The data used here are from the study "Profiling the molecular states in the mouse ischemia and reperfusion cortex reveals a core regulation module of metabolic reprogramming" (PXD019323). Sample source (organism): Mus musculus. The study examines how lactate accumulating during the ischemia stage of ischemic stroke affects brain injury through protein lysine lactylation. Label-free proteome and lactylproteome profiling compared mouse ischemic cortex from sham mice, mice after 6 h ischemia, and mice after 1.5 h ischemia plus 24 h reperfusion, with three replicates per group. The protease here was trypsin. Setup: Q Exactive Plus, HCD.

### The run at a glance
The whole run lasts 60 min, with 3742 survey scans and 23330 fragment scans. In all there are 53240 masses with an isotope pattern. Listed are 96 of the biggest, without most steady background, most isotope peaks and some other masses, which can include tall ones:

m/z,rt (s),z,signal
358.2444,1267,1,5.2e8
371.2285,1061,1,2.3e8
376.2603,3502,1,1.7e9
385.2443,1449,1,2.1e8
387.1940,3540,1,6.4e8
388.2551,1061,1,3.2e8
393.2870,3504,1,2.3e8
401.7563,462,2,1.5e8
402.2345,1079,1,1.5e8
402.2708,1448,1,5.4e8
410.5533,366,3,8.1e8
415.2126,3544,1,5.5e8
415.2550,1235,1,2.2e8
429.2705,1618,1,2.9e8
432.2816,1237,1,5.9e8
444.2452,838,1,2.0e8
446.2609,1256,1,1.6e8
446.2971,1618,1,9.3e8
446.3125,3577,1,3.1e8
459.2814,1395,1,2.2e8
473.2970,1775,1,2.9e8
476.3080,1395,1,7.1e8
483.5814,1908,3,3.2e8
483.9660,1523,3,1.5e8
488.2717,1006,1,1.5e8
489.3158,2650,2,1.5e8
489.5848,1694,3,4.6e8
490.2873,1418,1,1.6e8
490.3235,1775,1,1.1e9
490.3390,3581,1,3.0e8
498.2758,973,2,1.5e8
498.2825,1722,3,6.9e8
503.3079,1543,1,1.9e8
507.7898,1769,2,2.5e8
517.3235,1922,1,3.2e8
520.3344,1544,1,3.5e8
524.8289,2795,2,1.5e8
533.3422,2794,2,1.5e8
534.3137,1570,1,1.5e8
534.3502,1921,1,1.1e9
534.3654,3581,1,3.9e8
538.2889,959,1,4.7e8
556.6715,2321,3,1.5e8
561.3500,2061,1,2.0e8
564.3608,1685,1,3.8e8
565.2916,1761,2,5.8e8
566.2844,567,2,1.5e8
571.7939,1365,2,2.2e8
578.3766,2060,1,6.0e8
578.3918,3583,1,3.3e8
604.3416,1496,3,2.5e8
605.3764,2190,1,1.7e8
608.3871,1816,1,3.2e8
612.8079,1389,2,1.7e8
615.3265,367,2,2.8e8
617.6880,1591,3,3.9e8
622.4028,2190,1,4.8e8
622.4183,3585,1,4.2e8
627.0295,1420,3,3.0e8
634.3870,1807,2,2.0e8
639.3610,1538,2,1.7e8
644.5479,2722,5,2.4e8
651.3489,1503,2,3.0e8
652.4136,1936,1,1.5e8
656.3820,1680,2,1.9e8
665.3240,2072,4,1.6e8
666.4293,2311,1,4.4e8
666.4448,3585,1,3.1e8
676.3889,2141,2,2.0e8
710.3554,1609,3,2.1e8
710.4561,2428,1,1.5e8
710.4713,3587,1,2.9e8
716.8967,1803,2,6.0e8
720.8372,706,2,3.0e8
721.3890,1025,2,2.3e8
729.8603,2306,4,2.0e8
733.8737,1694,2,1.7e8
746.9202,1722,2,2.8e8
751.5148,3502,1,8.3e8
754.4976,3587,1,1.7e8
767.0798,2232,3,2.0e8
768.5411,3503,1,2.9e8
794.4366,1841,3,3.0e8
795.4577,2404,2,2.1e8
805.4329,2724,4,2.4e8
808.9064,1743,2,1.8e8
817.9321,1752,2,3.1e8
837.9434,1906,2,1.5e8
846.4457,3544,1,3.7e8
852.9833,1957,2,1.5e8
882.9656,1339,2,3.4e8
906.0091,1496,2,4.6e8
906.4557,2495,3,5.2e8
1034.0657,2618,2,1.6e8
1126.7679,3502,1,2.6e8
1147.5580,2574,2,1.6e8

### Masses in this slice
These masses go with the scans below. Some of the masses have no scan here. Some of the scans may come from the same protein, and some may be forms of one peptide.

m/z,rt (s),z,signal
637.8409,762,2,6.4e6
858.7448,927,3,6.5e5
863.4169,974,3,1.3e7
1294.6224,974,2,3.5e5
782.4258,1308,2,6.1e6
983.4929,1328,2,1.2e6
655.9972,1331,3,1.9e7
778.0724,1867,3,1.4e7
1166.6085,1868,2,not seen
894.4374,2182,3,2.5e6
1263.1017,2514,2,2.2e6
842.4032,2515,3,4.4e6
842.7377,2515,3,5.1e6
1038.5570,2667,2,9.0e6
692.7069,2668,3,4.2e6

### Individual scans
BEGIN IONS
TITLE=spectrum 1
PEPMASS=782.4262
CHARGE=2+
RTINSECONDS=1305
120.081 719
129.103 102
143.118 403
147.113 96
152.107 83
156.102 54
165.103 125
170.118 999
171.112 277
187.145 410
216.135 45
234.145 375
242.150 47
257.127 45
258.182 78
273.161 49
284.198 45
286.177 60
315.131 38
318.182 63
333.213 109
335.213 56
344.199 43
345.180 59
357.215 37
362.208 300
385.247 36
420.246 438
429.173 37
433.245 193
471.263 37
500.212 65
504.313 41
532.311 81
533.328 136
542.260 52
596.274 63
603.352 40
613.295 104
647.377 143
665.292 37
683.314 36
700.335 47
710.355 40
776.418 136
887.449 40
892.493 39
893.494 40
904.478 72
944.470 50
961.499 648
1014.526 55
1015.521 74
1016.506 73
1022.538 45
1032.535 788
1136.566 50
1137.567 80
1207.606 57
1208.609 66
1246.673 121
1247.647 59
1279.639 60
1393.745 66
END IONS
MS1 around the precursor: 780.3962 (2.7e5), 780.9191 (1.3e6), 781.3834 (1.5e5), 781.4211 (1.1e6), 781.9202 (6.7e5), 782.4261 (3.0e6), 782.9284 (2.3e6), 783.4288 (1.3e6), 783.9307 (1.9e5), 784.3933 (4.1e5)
Interpretation: AVFK[+86.0368]AGQENISVSK
Certainty: high
Annotated peaks: immonium F = 120.081 | y_1-H2O+ = 129.103 | a_2+ = 143.118 | y_1+ = 147.113 | b_2+ = 171.112 | y_2-H2O+ = 216.135 | y_2+ = 234.145 | int. AGQ = 257.127 | int. K[+86.0368]A-CO = 258.182 | int. K[+86.0368]A = 286.177 | int. GQE = 315.131 | b_3+ = 318.182 | y_3+ = 333.213 | int. FK[+86.0368] = 362.208 | y_4+ = 420.246 | int. GQEN = 429.173 | int. FK[+86.0368]A = 433.245 | b_4+ = 532.311 | y_5+ = 533.328 | b_5+ = 603.352 | y_6+ = 647.377 | y_7+ = 776.418 | y_8-NH3+ = 887.449 | y_8+ = 904.478 | y_9-NH3+ = 944.470 | y_9+ = 961.499 | y_10-H2O+ = 1014.526 | y_10-NH3+ = 1015.521 | y_10+ = 1032.535 | y_11+ = 1246.673 | y_12+ = 1393.745

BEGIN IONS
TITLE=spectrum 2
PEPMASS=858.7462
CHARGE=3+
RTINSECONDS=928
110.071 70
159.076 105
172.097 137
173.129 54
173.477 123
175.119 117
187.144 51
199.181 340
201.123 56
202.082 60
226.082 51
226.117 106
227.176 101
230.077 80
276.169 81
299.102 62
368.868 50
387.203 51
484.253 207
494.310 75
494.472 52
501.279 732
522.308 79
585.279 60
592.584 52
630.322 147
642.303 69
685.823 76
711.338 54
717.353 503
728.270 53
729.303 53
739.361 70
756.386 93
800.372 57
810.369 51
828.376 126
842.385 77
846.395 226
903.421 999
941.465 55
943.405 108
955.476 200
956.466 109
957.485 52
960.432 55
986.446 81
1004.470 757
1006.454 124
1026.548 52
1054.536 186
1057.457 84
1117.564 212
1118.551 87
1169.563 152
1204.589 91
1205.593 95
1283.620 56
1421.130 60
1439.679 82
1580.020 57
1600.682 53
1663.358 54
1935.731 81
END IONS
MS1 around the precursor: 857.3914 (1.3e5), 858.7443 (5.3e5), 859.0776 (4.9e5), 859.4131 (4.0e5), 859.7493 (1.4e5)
Interpretation: IISSHGC[+57.0215]K[+72.0211]VDNSSLTGESEPQTR
Certainty: high
Annotated peaks: immonium H = 110.071 | int. TG = 159.076 | int. IS-CO = 173.129 | y_1+ = 175.119 | a_2+ = 199.181 | int. IS = 201.123 | int. NS = 202.082 | int. PQ = 226.117 | b_2+ = 227.176 | int. DN = 230.077 | y_2+ = 276.169 | y_3-NH3+ = 387.203 | y_4-NH3+ = 484.253 | y_4+ = 501.279 | b_10++ = 585.279 | y_5+ = 630.322 | b_11++ = 642.303 | b_12++ = 685.823 | y_6+ = 717.353 | y_15++ = 810.369 | y_7-H2O+ = 828.376 | y_7+ = 846.395 | y_8+ = 903.421 | b_8+ = 955.476 | y_9-H2O+ = 986.446 | y_9+ = 1004.470 | a_9+ = 1026.548 | b_9+ = 1054.536 | y_10+ = 1117.564 | b_10+ = 1169.563 | y_11+ = 1204.589 | y_11+ iso1 = 1205.593 | b_11+ = 1283.620 | b_13-H2O+ = 1439.679

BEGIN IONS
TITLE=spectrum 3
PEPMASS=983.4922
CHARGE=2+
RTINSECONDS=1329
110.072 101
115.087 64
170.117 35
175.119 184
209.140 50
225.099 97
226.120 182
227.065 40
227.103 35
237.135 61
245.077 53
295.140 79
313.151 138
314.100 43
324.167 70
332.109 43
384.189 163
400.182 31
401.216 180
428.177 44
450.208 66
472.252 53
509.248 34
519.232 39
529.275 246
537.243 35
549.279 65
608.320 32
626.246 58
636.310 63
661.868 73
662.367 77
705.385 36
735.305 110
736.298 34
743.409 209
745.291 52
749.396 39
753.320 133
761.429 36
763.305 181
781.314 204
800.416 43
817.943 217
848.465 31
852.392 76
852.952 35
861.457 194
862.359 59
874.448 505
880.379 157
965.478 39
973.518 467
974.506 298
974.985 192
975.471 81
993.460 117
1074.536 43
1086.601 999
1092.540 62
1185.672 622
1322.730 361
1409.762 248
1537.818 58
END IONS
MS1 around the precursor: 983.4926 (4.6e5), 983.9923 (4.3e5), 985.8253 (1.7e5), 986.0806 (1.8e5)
Interpretation: EDSPQSHVLVMK[+86.0368]GAPER
Certainty: high
Annotated peaks: immonium H = 110.072 | y_1+ = 175.119 | int. HV-CO = 209.140 | int. SH = 225.099 | int. PQ = 226.120 | b_2-H2O+ = 227.065 | int. PE = 227.103 | int. HV = 237.135 | b_2+ = 245.077 | int. SPQ-H2O = 295.140 | int. SPQ = 313.151 | b_3-H2O+ = 314.100 | int. SHV = 324.167 | b_3+ = 332.109 | y_3-NH3+ = 384.189 | int. SPQS = 400.182 | y_3+ = 401.216 | int. DSPQ = 428.177 | int. PQSH = 450.208 | y_4+ = 472.252 | y_5+ = 529.275 | int. PQSHV = 549.279 | b_6-H2O+ = 626.246 | y_11++ = 661.868 | int. PQSHVL = 662.367 | y_12++ = 705.385 | y_6+ = 743.409 | a_7+ = 753.320 | b_7-H2O+ = 763.305 | b_7+ = 781.314 | y_14++ = 817.943 | a_8+ = 852.392 | y_15-NH3++ = 852.952 | y_15++ = 861.457 | y_7+ = 874.448 | b_8+ = 880.379 | a_9+ = 965.478 | y_8+ = 973.518 | precursor-NH3++ = 974.985 | b_9+ = 993.460 | y_9+ = 1086.601 | b_10+ = 1092.540 | y_10+ = 1185.672 | y_11+ = 1322.730 | y_12+ = 1409.762 | y_13+ = 1537.818

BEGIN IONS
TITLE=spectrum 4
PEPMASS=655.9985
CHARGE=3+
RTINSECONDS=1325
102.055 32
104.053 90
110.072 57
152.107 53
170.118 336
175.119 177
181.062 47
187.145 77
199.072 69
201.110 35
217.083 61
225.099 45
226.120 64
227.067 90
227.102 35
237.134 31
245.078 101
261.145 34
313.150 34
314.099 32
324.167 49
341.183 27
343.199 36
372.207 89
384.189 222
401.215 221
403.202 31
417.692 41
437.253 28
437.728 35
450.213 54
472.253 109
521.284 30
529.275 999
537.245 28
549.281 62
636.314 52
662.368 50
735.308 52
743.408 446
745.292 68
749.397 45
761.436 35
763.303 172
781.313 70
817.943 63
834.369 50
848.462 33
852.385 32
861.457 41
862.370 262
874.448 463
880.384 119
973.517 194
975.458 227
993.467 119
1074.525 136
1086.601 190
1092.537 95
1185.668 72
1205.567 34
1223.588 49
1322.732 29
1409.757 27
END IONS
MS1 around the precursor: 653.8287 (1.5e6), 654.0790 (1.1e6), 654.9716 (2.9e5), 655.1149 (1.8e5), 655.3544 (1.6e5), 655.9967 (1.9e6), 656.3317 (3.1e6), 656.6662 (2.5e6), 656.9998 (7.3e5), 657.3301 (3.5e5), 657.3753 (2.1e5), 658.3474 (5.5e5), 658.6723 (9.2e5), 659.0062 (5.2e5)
The same neutral mass as scan 3, in a different charge state and at about the same time. Recurring here: that scan's y_7+, y_8+, y_9+, y_10+, y_11+, y_12+, y_14++ and y_15++.
Interpretation: EDSPQSHVLVMK[+86.0368]GAPER
Certainty: high
Annotated peaks: a_1+ = 102.055 | immonium M = 104.053 | immonium H = 110.072 | y_1+ = 175.119 | y_3++ = 201.110 | a_2+ = 217.083 | int. SH = 225.099 | int. PQ = 226.120 | b_2-H2O+ = 227.067 | int. PE = 227.102 | int. HV = 237.134 | b_2+ = 245.078 | int. SPQ = 313.150 | b_3-H2O+ = 314.099 | int. SHV = 324.167 | int. K[+86.0368]GA = 343.199 | y_6++ = 372.207 | y_3-NH3+ = 384.189 | y_3+ = 401.215 | int. MK[+86.0368]G = 403.202 | int. SHVL = 437.253 | y_7++ = 437.728 | int. PQSH = 450.213 | y_4+ = 472.253 | y_5+ = 529.275 | int. PQSHV = 549.281 | int. PQSHVL = 662.368 | y_6+ = 743.408 | b_7-H2O+ = 763.303 | b_7+ = 781.313 | y_14++ = 817.943 | a_8+ = 852.385 | y_15++ = 861.457 | b_8-H2O+ = 862.370 | y_7+ = 874.448 | b_8+ = 880.384 | y_8+ = 973.517 | b_9-H2O+ = 975.458 | b_9+ = 993.467 | b_10-H2O+ = 1074.525 | y_9+ = 1086.601 | b_10+ = 1092.537 | y_10+ = 1185.668 | b_11-H2O+ = 1205.567 | b_11+ = 1223.588 | y_11+ = 1322.732 | y_12+ = 1409.757

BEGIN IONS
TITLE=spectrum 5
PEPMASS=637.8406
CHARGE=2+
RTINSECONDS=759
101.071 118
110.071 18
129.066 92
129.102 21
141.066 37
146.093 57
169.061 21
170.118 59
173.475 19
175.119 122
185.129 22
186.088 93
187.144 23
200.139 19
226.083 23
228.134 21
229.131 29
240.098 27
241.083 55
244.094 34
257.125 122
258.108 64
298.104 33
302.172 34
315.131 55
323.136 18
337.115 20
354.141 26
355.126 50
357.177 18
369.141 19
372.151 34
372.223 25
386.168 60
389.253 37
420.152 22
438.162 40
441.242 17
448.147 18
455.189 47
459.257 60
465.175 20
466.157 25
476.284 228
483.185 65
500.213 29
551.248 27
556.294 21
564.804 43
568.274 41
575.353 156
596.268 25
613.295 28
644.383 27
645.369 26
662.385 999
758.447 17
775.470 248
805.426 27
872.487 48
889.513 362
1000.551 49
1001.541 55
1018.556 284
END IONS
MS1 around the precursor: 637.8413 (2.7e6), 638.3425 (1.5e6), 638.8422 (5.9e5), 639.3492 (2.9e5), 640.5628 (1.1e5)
Interpretation: AGQENISVSK[+86.0368]R
Certainty: high
Annotated peaks: a_2+ = 101.071 | b_2+ = 129.066 | y_1+ = 175.119 | int. GQ = 186.088 | int. NI-CO = 200.139 | int. EN-H2O = 226.083 | int. NI = 228.134 | a_3+ = 229.131 | b_3-NH3+ = 240.098 | int. EN = 244.094 | b_3+ = 257.125 | int. QE = 258.108 | int. SK[+86.0368] = 302.172 | int. GQE = 315.131 | int. QEN-H2O = 354.141 | int. ENI = 357.177 | b_4-NH3+ = 369.141 | int. QEN = 372.151 | y_2-NH3+ = 372.223 | b_4+ = 386.168 | y_2+ = 389.253 | y_3-NH3+ = 459.257 | y_3+ = 476.284 | b_5-NH3+ = 483.185 | b_5+ = 500.213 | y_9-H2O++ = 564.804 | y_4+ = 575.353 | b_6-NH3+ = 596.268 | b_6+ = 613.295 | y_5+ = 662.385 | y_6-NH3+ = 758.447 | y_6+ = 775.470 | y_7-NH3+ = 872.487 | y_7+ = 889.513 | y_8-H2O+ = 1000.551 | y_8+ = 1018.556

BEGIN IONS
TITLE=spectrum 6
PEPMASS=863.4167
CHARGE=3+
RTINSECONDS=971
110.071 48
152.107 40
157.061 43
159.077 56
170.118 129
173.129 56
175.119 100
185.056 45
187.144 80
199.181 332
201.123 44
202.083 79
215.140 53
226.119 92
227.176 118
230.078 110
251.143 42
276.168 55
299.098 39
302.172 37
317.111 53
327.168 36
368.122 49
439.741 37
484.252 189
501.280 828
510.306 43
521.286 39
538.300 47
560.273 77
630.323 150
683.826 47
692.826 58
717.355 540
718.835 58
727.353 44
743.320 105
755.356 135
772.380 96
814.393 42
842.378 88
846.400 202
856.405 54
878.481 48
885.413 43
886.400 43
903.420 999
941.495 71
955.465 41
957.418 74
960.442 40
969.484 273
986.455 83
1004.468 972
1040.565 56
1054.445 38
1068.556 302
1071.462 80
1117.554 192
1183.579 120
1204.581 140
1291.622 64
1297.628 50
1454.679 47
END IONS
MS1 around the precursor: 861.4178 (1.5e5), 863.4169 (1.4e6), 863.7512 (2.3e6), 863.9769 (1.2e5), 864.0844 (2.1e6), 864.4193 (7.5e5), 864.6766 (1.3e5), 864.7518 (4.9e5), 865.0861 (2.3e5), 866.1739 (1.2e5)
Compared with scan 2, this peptide measures about 14.01 Da heavier. The peaks in common include scan 2's y_4+, y_5+, y_6+, y_7+, y_8+, y_9+, y_10+ and y_11+. Moved by the same mass, divided by the ion's charge: that scan's b_8+ to 969.484, b_9+ to 1068.556, b_10+ to 1183.579, b_11+ to 1297.628, b_12++ to 692.826.
Interpretation: IISSHGC[+57.0215]K[+86.0368]VDNSSLTGESEPQTR
Certainty: high
Annotated peaks: immonium H = 110.071 | int. TG = 159.077 | int. IS-CO = 173.129 | y_1+ = 175.119 | int. LT-CO = 187.144 | a_2+ = 199.181 | int. IS = 201.123 | int. NS = 202.083 | int. LT = 215.140 | int. PQ = 226.119 | b_2+ = 227.176 | int. DN = 230.078 | y_4++ = 251.143 | y_2+ = 276.168 | int. DNS-H2O = 299.098 | int. SLT = 302.172 | int. DNS = 317.111 | int. PQT = 327.168 | y_4-NH3+ = 484.252 | y_4+ = 501.280 | a_5+ = 510.306 | b_5+ = 538.300 | y_5+ = 630.323 | b_12-H2O++ = 683.826 | b_12++ = 692.826 | y_6+ = 717.355 | b_13-H2O++ = 727.353 | b_7+ = 755.356 | y_7+ = 846.400 | y_8-H2O+ = 885.413 | y_8-NH3+ = 886.400 | y_8+ = 903.420 | a_8+ = 941.495 | b_8+ = 969.484 | y_9-H2O+ = 986.455 | y_9+ = 1004.468 | a_9+ = 1040.565 | b_9+ = 1068.556 | y_10+ = 1117.554 | b_10+ = 1183.579 | y_11+ = 1204.581 | y_12+ = 1291.622 | b_11+ = 1297.628 | b_13-NH3+ = 1454.679

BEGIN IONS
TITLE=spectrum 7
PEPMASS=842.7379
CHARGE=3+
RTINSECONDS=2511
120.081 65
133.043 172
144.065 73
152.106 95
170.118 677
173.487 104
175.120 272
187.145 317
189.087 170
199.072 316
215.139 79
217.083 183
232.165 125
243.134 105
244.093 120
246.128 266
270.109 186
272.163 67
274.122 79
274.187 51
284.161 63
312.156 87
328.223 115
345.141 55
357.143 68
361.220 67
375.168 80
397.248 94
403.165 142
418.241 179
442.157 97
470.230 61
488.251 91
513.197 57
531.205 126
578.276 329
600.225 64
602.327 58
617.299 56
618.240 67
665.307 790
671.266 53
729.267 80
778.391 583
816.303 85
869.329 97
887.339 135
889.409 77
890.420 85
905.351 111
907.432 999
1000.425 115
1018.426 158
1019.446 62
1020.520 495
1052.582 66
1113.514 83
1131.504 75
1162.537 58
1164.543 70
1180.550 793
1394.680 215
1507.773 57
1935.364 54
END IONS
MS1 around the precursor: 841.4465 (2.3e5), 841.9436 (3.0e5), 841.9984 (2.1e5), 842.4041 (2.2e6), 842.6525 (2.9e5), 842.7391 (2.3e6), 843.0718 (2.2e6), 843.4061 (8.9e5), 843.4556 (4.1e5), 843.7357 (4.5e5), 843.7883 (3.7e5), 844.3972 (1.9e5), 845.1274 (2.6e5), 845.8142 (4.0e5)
Interpretation: DTAGDASESALLK[+86.0368]C[+57.0215]IELSC[+57.0215]GSVR as its M+1 isotope
Certainty: high
Annotated peaks: immonium C(cam) = 133.043 | y_1+ = 175.120 | a_2+ = 189.087 | b_2-H2O+ = 199.072 | int. IE-CO = 215.139 | b_2+ = 217.083 | int. IE = 243.134 | int. AGD = 244.093 | int. C[+57.0215]I-CO = 246.128 | b_3-H2O+ = 270.109 | int. SAL = 272.163 | int. C[+57.0215]I = 274.122 | y_2+ = 274.187 | int. LK[+86.0368] = 328.223 | b_4+ = 345.141 | y_3+ = 361.220 | int. K[+86.0368]C[+57.0215] = 375.168 | int. C[+57.0215]IE = 403.165 | y_4+ = 418.241 | b_5-H2O+ = 442.157 | b_6-H2O+ = 513.197 | b_6+ = 531.205 | y_5+ = 578.276 | b_7-H2O+ = 600.225 | int. K[+86.0368]C[+57.0215]IE = 617.299 | b_7+ = 618.240 | y_6+ = 665.307 | b_8-H2O+ = 729.267 | y_7+ = 778.391 | b_9-H2O+ = 816.303 | b_10-H2O+ = 887.339 | b_10+ = 905.351 | y_8+ = 907.432 | b_11-H2O+ = 1000.425 | b_11+ = 1018.426 | y_9+ = 1020.520 | b_12-H2O+ = 1113.514 | y_10-H2O+ = 1162.537 | y_10+ = 1180.550 | y_11+ = 1394.680 | y_12+ = 1507.773

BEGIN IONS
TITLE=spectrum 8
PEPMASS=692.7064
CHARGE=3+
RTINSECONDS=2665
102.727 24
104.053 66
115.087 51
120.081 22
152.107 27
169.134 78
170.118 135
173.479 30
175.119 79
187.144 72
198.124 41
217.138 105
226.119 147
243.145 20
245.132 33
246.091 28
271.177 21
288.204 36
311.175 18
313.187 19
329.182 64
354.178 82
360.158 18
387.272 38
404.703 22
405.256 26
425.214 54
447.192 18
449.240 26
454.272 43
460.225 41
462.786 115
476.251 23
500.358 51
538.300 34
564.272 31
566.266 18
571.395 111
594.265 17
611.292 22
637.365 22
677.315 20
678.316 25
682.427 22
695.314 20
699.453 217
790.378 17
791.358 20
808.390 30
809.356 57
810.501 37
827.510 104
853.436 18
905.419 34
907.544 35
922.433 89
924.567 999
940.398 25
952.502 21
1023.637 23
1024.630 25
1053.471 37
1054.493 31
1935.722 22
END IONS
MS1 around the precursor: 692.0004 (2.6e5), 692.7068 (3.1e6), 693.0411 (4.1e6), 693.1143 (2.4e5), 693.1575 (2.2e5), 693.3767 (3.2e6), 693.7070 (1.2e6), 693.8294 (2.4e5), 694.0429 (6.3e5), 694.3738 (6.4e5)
Interpretation: IMDSFK[+86.0368]NMVPQQALVIR
Certainty: high
Annotated peaks: immonium M = 104.053 | immonium F = 120.081 | y_1+ = 175.119 | int. PQ-CO = 198.124 | a_2+ = 217.138 | int. PQ = 226.119 | b_2+ = 245.132 | int. NM = 246.091 | y_2-NH3+ = 271.177 | y_2+ = 288.204 | int. QAL = 313.187 | int. K[+86.0368]N = 329.182 | int. PQQ = 354.178 | b_3+ = 360.158 | y_3+ = 387.272 | b_6++ = 404.703 | int. PQQA = 425.214 | b_4+ = 447.192 | int. SFK[+86.0368] = 449.240 | y_8-NH3++ = 454.272 | int. K[+86.0368]NM = 460.225 | y_8++ = 462.786 | int. FK[+86.0368]N = 476.251 | y_4+ = 500.358 | int. PQQAL = 538.300 | int. DSFK[+86.0368] = 564.272 | a_5+ = 566.266 | y_5+ = 571.395 | b_5+ = 594.265 | int. PQQALV = 637.365 | y_6-NH3+ = 682.427 | y_6+ = 699.453 | b_6-H2O+ = 790.378 | b_6-NH3+ = 791.358 | b_6+ = 808.390 | y_7+ = 827.510 | b_7-NH3+ = 905.419 | y_8-NH3+ = 907.544 | b_7+ = 922.433 | y_8+ = 924.567 | y_9+ = 1023.637 | b_8+ = 1053.471

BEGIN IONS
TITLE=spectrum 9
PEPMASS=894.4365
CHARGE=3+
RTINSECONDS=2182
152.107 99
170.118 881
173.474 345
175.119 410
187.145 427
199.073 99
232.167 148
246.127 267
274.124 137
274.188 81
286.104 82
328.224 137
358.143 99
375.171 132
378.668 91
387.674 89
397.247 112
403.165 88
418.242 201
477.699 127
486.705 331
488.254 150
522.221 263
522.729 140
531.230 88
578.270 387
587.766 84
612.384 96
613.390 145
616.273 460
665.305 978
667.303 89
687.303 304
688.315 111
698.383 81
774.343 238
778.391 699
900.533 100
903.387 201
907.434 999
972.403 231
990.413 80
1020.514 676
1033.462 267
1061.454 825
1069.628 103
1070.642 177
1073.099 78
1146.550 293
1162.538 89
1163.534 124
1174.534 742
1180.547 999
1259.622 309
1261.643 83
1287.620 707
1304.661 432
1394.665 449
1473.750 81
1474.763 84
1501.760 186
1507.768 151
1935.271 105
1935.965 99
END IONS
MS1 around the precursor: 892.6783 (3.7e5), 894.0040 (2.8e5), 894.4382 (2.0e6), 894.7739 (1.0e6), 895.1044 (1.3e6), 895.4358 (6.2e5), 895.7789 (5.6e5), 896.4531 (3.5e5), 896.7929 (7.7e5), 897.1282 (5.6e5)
Interpretation: RDTAGDASESALLK[+86.0368]C[+57.0215]IELSC[+57.0215]GSVR
Certainty: high
Annotated peaks: y_1+ = 175.119 | int. C[+57.0215]I-CO = 246.127 | int. C[+57.0215]I = 274.124 | y_2+ = 274.188 | int. LK[+86.0368] = 328.224 | int. K[+86.0368]C[+57.0215] = 375.171 | b_8-H2O++ = 378.668 | b_8++ = 387.674 | int. C[+57.0215]IE = 403.165 | y_4+ = 418.242 | b_10-H2O++ = 486.705 | int. LK[+86.0368]C[+57.0215] = 488.254 | b_11-H2O++ = 522.221 | b_11++ = 531.230 | y_5+ = 578.270 | b_12++ = 587.766 | b_6+ = 616.273 | y_6+ = 665.305 | b_7+ = 687.303 | b_8+ = 774.343 | y_7+ = 778.391 | b_9+ = 903.387 | y_8+ = 907.434 | b_10-H2O+ = 972.403 | b_10+ = 990.413 | y_9+ = 1020.514 | a_11+ = 1033.462 | b_11+ = 1061.454 | y_21-NH3++ = 1146.550 | y_10-H2O+ = 1162.538 | y_10-NH3+ = 1163.534 | b_12+ = 1174.534 | y_10+ = 1180.547 | a_13+ = 1259.622 | b_13+ = 1287.620 | y_11+ = 1394.665 | a_14+ = 1473.750 | a_14+ iso1 = 1474.763 | b_14+ = 1501.760 | y_12+ = 1507.768

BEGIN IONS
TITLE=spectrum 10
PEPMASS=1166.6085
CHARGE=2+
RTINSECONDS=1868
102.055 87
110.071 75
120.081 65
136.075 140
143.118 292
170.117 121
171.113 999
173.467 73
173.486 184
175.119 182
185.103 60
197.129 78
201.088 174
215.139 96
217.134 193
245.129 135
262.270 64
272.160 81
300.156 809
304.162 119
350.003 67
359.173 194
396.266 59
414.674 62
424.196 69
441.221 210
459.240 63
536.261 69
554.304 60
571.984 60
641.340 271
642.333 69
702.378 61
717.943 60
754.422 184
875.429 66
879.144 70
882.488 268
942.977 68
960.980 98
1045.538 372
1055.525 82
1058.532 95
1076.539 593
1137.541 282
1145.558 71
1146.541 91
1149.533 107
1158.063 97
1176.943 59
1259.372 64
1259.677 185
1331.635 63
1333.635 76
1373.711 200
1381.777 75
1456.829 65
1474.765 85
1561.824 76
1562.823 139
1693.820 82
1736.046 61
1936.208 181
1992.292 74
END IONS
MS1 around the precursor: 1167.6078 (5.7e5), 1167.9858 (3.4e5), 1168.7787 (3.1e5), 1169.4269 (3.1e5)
Interpretation: VAEIPFNSTNK[+86.0368]YQLSIHER
Certainty: high
Annotated peaks: immonium E = 102.055 | immonium H = 110.071 | immonium F = 120.081 | immonium Y = 136.075 | a_2+ = 143.118 | b_2+ = 171.113 | y_1+ = 175.119 | int. AE = 201.088 | int. PF-CO = 217.134 | int. PF = 245.129 | a_3+ = 272.160 | b_3+ = 300.156 | y_2+ = 304.162 | int. PFN = 359.173 | y_3-NH3+ = 424.196 | y_3+ = 441.221 | y_4+ = 554.304 | y_5+ = 641.340 | y_6+ = 754.422 | y_7+ = 882.488 | y_8+ = 1045.538 | b_10-H2O+ = 1055.525 | y_9+ = 1259.677 | y_10+ = 1373.711 | y_11+ = 1474.765

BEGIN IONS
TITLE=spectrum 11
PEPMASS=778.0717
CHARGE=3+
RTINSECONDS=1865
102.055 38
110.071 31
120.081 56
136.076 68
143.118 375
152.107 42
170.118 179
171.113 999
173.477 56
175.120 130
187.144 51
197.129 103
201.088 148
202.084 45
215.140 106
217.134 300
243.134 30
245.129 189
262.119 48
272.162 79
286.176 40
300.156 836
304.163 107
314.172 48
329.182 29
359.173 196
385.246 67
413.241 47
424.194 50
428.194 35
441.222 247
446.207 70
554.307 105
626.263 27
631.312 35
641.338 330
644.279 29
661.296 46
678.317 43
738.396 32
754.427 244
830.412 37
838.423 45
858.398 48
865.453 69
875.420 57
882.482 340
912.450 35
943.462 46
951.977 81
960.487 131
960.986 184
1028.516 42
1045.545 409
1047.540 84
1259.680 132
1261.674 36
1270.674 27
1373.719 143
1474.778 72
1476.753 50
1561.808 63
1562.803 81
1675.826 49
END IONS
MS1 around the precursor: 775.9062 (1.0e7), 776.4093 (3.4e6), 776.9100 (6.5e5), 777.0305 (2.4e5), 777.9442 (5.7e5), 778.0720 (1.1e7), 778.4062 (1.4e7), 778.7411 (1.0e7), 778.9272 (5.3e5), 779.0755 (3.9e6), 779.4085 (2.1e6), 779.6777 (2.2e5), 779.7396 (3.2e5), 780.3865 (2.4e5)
Same neutral mass as scan 10, in a different charge state and at about the same time. Shared peaks include that scan's y_4+, y_5+, y_6+, y_7+, y_8+, y_9+, y_10+ and y_11+.
Interpretation: VAEIPFNSTNK[+86.0368]YQLSIHER
Certainty: high
Annotated peaks: immonium E = 102.055 | immonium H = 110.071 | immonium F = 120.081 | immonium Y = 136.076 | a_2+ = 143.118 | b_2+ = 171.113 | y_1+ = 175.120 | int. AE = 201.088 | int. NS = 202.084 | int. EI-CO = 215.140 | int. PF-CO = 217.134 | int. EI = 243.134 | int. PF = 245.129 | int. FN = 262.119 | a_3+ = 272.162 | b_3+ = 300.156 | y_2+ = 304.163 | int. AEI = 314.172 | int. NK[+86.0368] = 329.182 | int. PFN = 359.173 | a_4+ = 385.246 | b_4+ = 413.241 | y_3-NH3+ = 424.194 | y_3+ = 441.222 | int. PFNS = 446.207 | y_4+ = 554.307 | y_5+ = 641.338 | int. PFNSTN = 661.296 | y_6+ = 754.427 | y_13++ = 838.423 | y_7-NH3+ = 865.453 | y_7+ = 882.482 | y_15-NH3++ = 951.977 | y_15++ = 960.487 | y_15++ iso1 = 960.986 | y_8-NH3+ = 1028.516 | y_8+ = 1045.545 | y_9+ = 1259.680 | y_10+ = 1373.719 | y_11+ = 1474.778 | y_12+ = 1561.808 | y_12+ iso1 = 1562.803

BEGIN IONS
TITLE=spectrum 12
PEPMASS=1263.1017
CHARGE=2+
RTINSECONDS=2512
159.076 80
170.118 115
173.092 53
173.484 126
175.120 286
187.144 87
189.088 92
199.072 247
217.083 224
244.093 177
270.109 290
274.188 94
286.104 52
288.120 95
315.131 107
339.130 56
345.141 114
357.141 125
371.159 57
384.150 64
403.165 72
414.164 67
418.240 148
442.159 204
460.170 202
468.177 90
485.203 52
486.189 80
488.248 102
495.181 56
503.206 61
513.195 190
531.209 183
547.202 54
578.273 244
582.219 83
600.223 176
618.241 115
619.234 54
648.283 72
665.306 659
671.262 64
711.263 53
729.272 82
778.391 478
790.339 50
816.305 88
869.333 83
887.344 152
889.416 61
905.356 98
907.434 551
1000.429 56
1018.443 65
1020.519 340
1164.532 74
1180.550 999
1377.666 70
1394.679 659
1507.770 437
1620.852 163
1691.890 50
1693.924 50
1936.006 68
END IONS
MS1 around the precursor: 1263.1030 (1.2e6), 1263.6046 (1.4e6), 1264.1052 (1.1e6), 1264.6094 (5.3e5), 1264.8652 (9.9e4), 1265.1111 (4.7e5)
Relative to scan 9, the neutral mass is about 156.10 Da lighter. The peaks in common include that scan's y_5+, y_6+, y_7+, y_8+, y_9+, y_10+, y_11+ and y_12+. Shifted by that mass: that scan's b_6+ to 460.170 (b_5+ here), b_7+ to 531.209 (b_6+ here), b_8+ to 618.241 (b_7+ here), b_11+ to 905.356 (b_10+ here), b_12+ to 1018.443 (b_11+ here).
Interpretation: DTAGDASESALLK[+86.0368]C[+57.0215]IELSC[+57.0215]GSVR
Certainty: high
Annotated peaks: int. AS = 159.076 | int. TA = 173.092 | y_1+ = 175.120 | a_2+ = 189.088 | b_2-H2O+ = 199.072 | b_2+ = 217.083 | int. AGD = 244.093 | b_3-H2O+ = 270.109 | y_2+ = 274.188 | b_3+ = 288.120 | int. AGDA = 315.131 | b_4+ = 345.141 | int. C[+57.0215]IE = 403.165 | y_4+ = 418.240 | b_5-H2O+ = 442.159 | b_5+ = 460.170 | b_6-H2O+ = 513.195 | b_6+ = 531.209 | y_5+ = 578.273 | b_7-H2O+ = 600.223 | b_7+ = 618.241 | y_6-NH3+ = 648.283 | y_6+ = 665.306 | b_8-H2O+ = 729.272 | y_7+ = 778.391 | b_9-H2O+ = 816.305 | b_10-H2O+ = 887.344 | y_8-H2O+ = 889.416 | b_10+ = 905.356 | y_8+ = 907.434 | b_11-H2O+ = 1000.429 | b_11+ = 1018.443 | y_9+ = 1020.519 | y_10+ = 1180.550 | y_11-NH3+ = 1377.666 | y_11+ = 1394.679 | y_12+ = 1507.770 | y_13+ = 1620.852 | y_14+ = 1691.890

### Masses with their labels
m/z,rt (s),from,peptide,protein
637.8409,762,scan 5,AGQENISVSK[+86.0368]R,Atp1a2
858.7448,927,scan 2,IISSHGC[+57.0215]K[+72.0211]VDNSSLTGESEPQTR,Atp1a2
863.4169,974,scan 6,IISSHGC[+57.0215]K[+86.0368]VDNSSLTGESEPQTR,Atp1a2
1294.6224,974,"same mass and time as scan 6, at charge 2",IISSHGC[+57.0215]K[+86.0368]VDNSSLTGESEPQTR,Atp1a2
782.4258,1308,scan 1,AVFK[+86.0368]AGQENISVSK,Atp1a2
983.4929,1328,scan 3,EDSPQSHVLVMK[+86.0368]GAPER,Atp1a2
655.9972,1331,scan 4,EDSPQSHVLVMK[+86.0368]GAPER,Atp1a2
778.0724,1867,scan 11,VAEIPFNSTNK[+86.0368]YQLSIHER,Atp1a2
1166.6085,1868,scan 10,VAEIPFNSTNK[+86.0368]YQLSIHER,Atp1a2
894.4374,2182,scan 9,RDTAGDASESALLK[+86.0368]C[+57.0215]IELSC[+57.0215]GSVR,Atp1a2
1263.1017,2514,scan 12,DTAGDASESALLK[+86.0368]C[+57.0215]IELSC[+57.0215]GSVR,Atp1a2
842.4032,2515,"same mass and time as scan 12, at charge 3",DTAGDASESALLK[+86.0368]C[+57.0215]IELSC[+57.0215]GSVR,Atp1a2
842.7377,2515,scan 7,DTAGDASESALLK[+86.0368]C[+57.0215]IELSC[+57.0215]GSVR as its M+1 isotope,Atp1a2
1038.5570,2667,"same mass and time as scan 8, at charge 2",IMDSFK[+86.0368]NMVPQQALVIR,Atp1a2
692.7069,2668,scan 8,IMDSFK[+86.0368]NMVPQQALVIR,Atp1a2

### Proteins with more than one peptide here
- Scans 1, 2, 3, 4, 5, 6, 7, 8, 9, 10, 11 and 12: 8 peptides of Sodium/potassium-transporting ATPase subunit alpha-2 (Atp1a2, Q6PIE5). These scans cover residues 155-171, 203-225, 429-466 and 475-510 of its 1020 residues.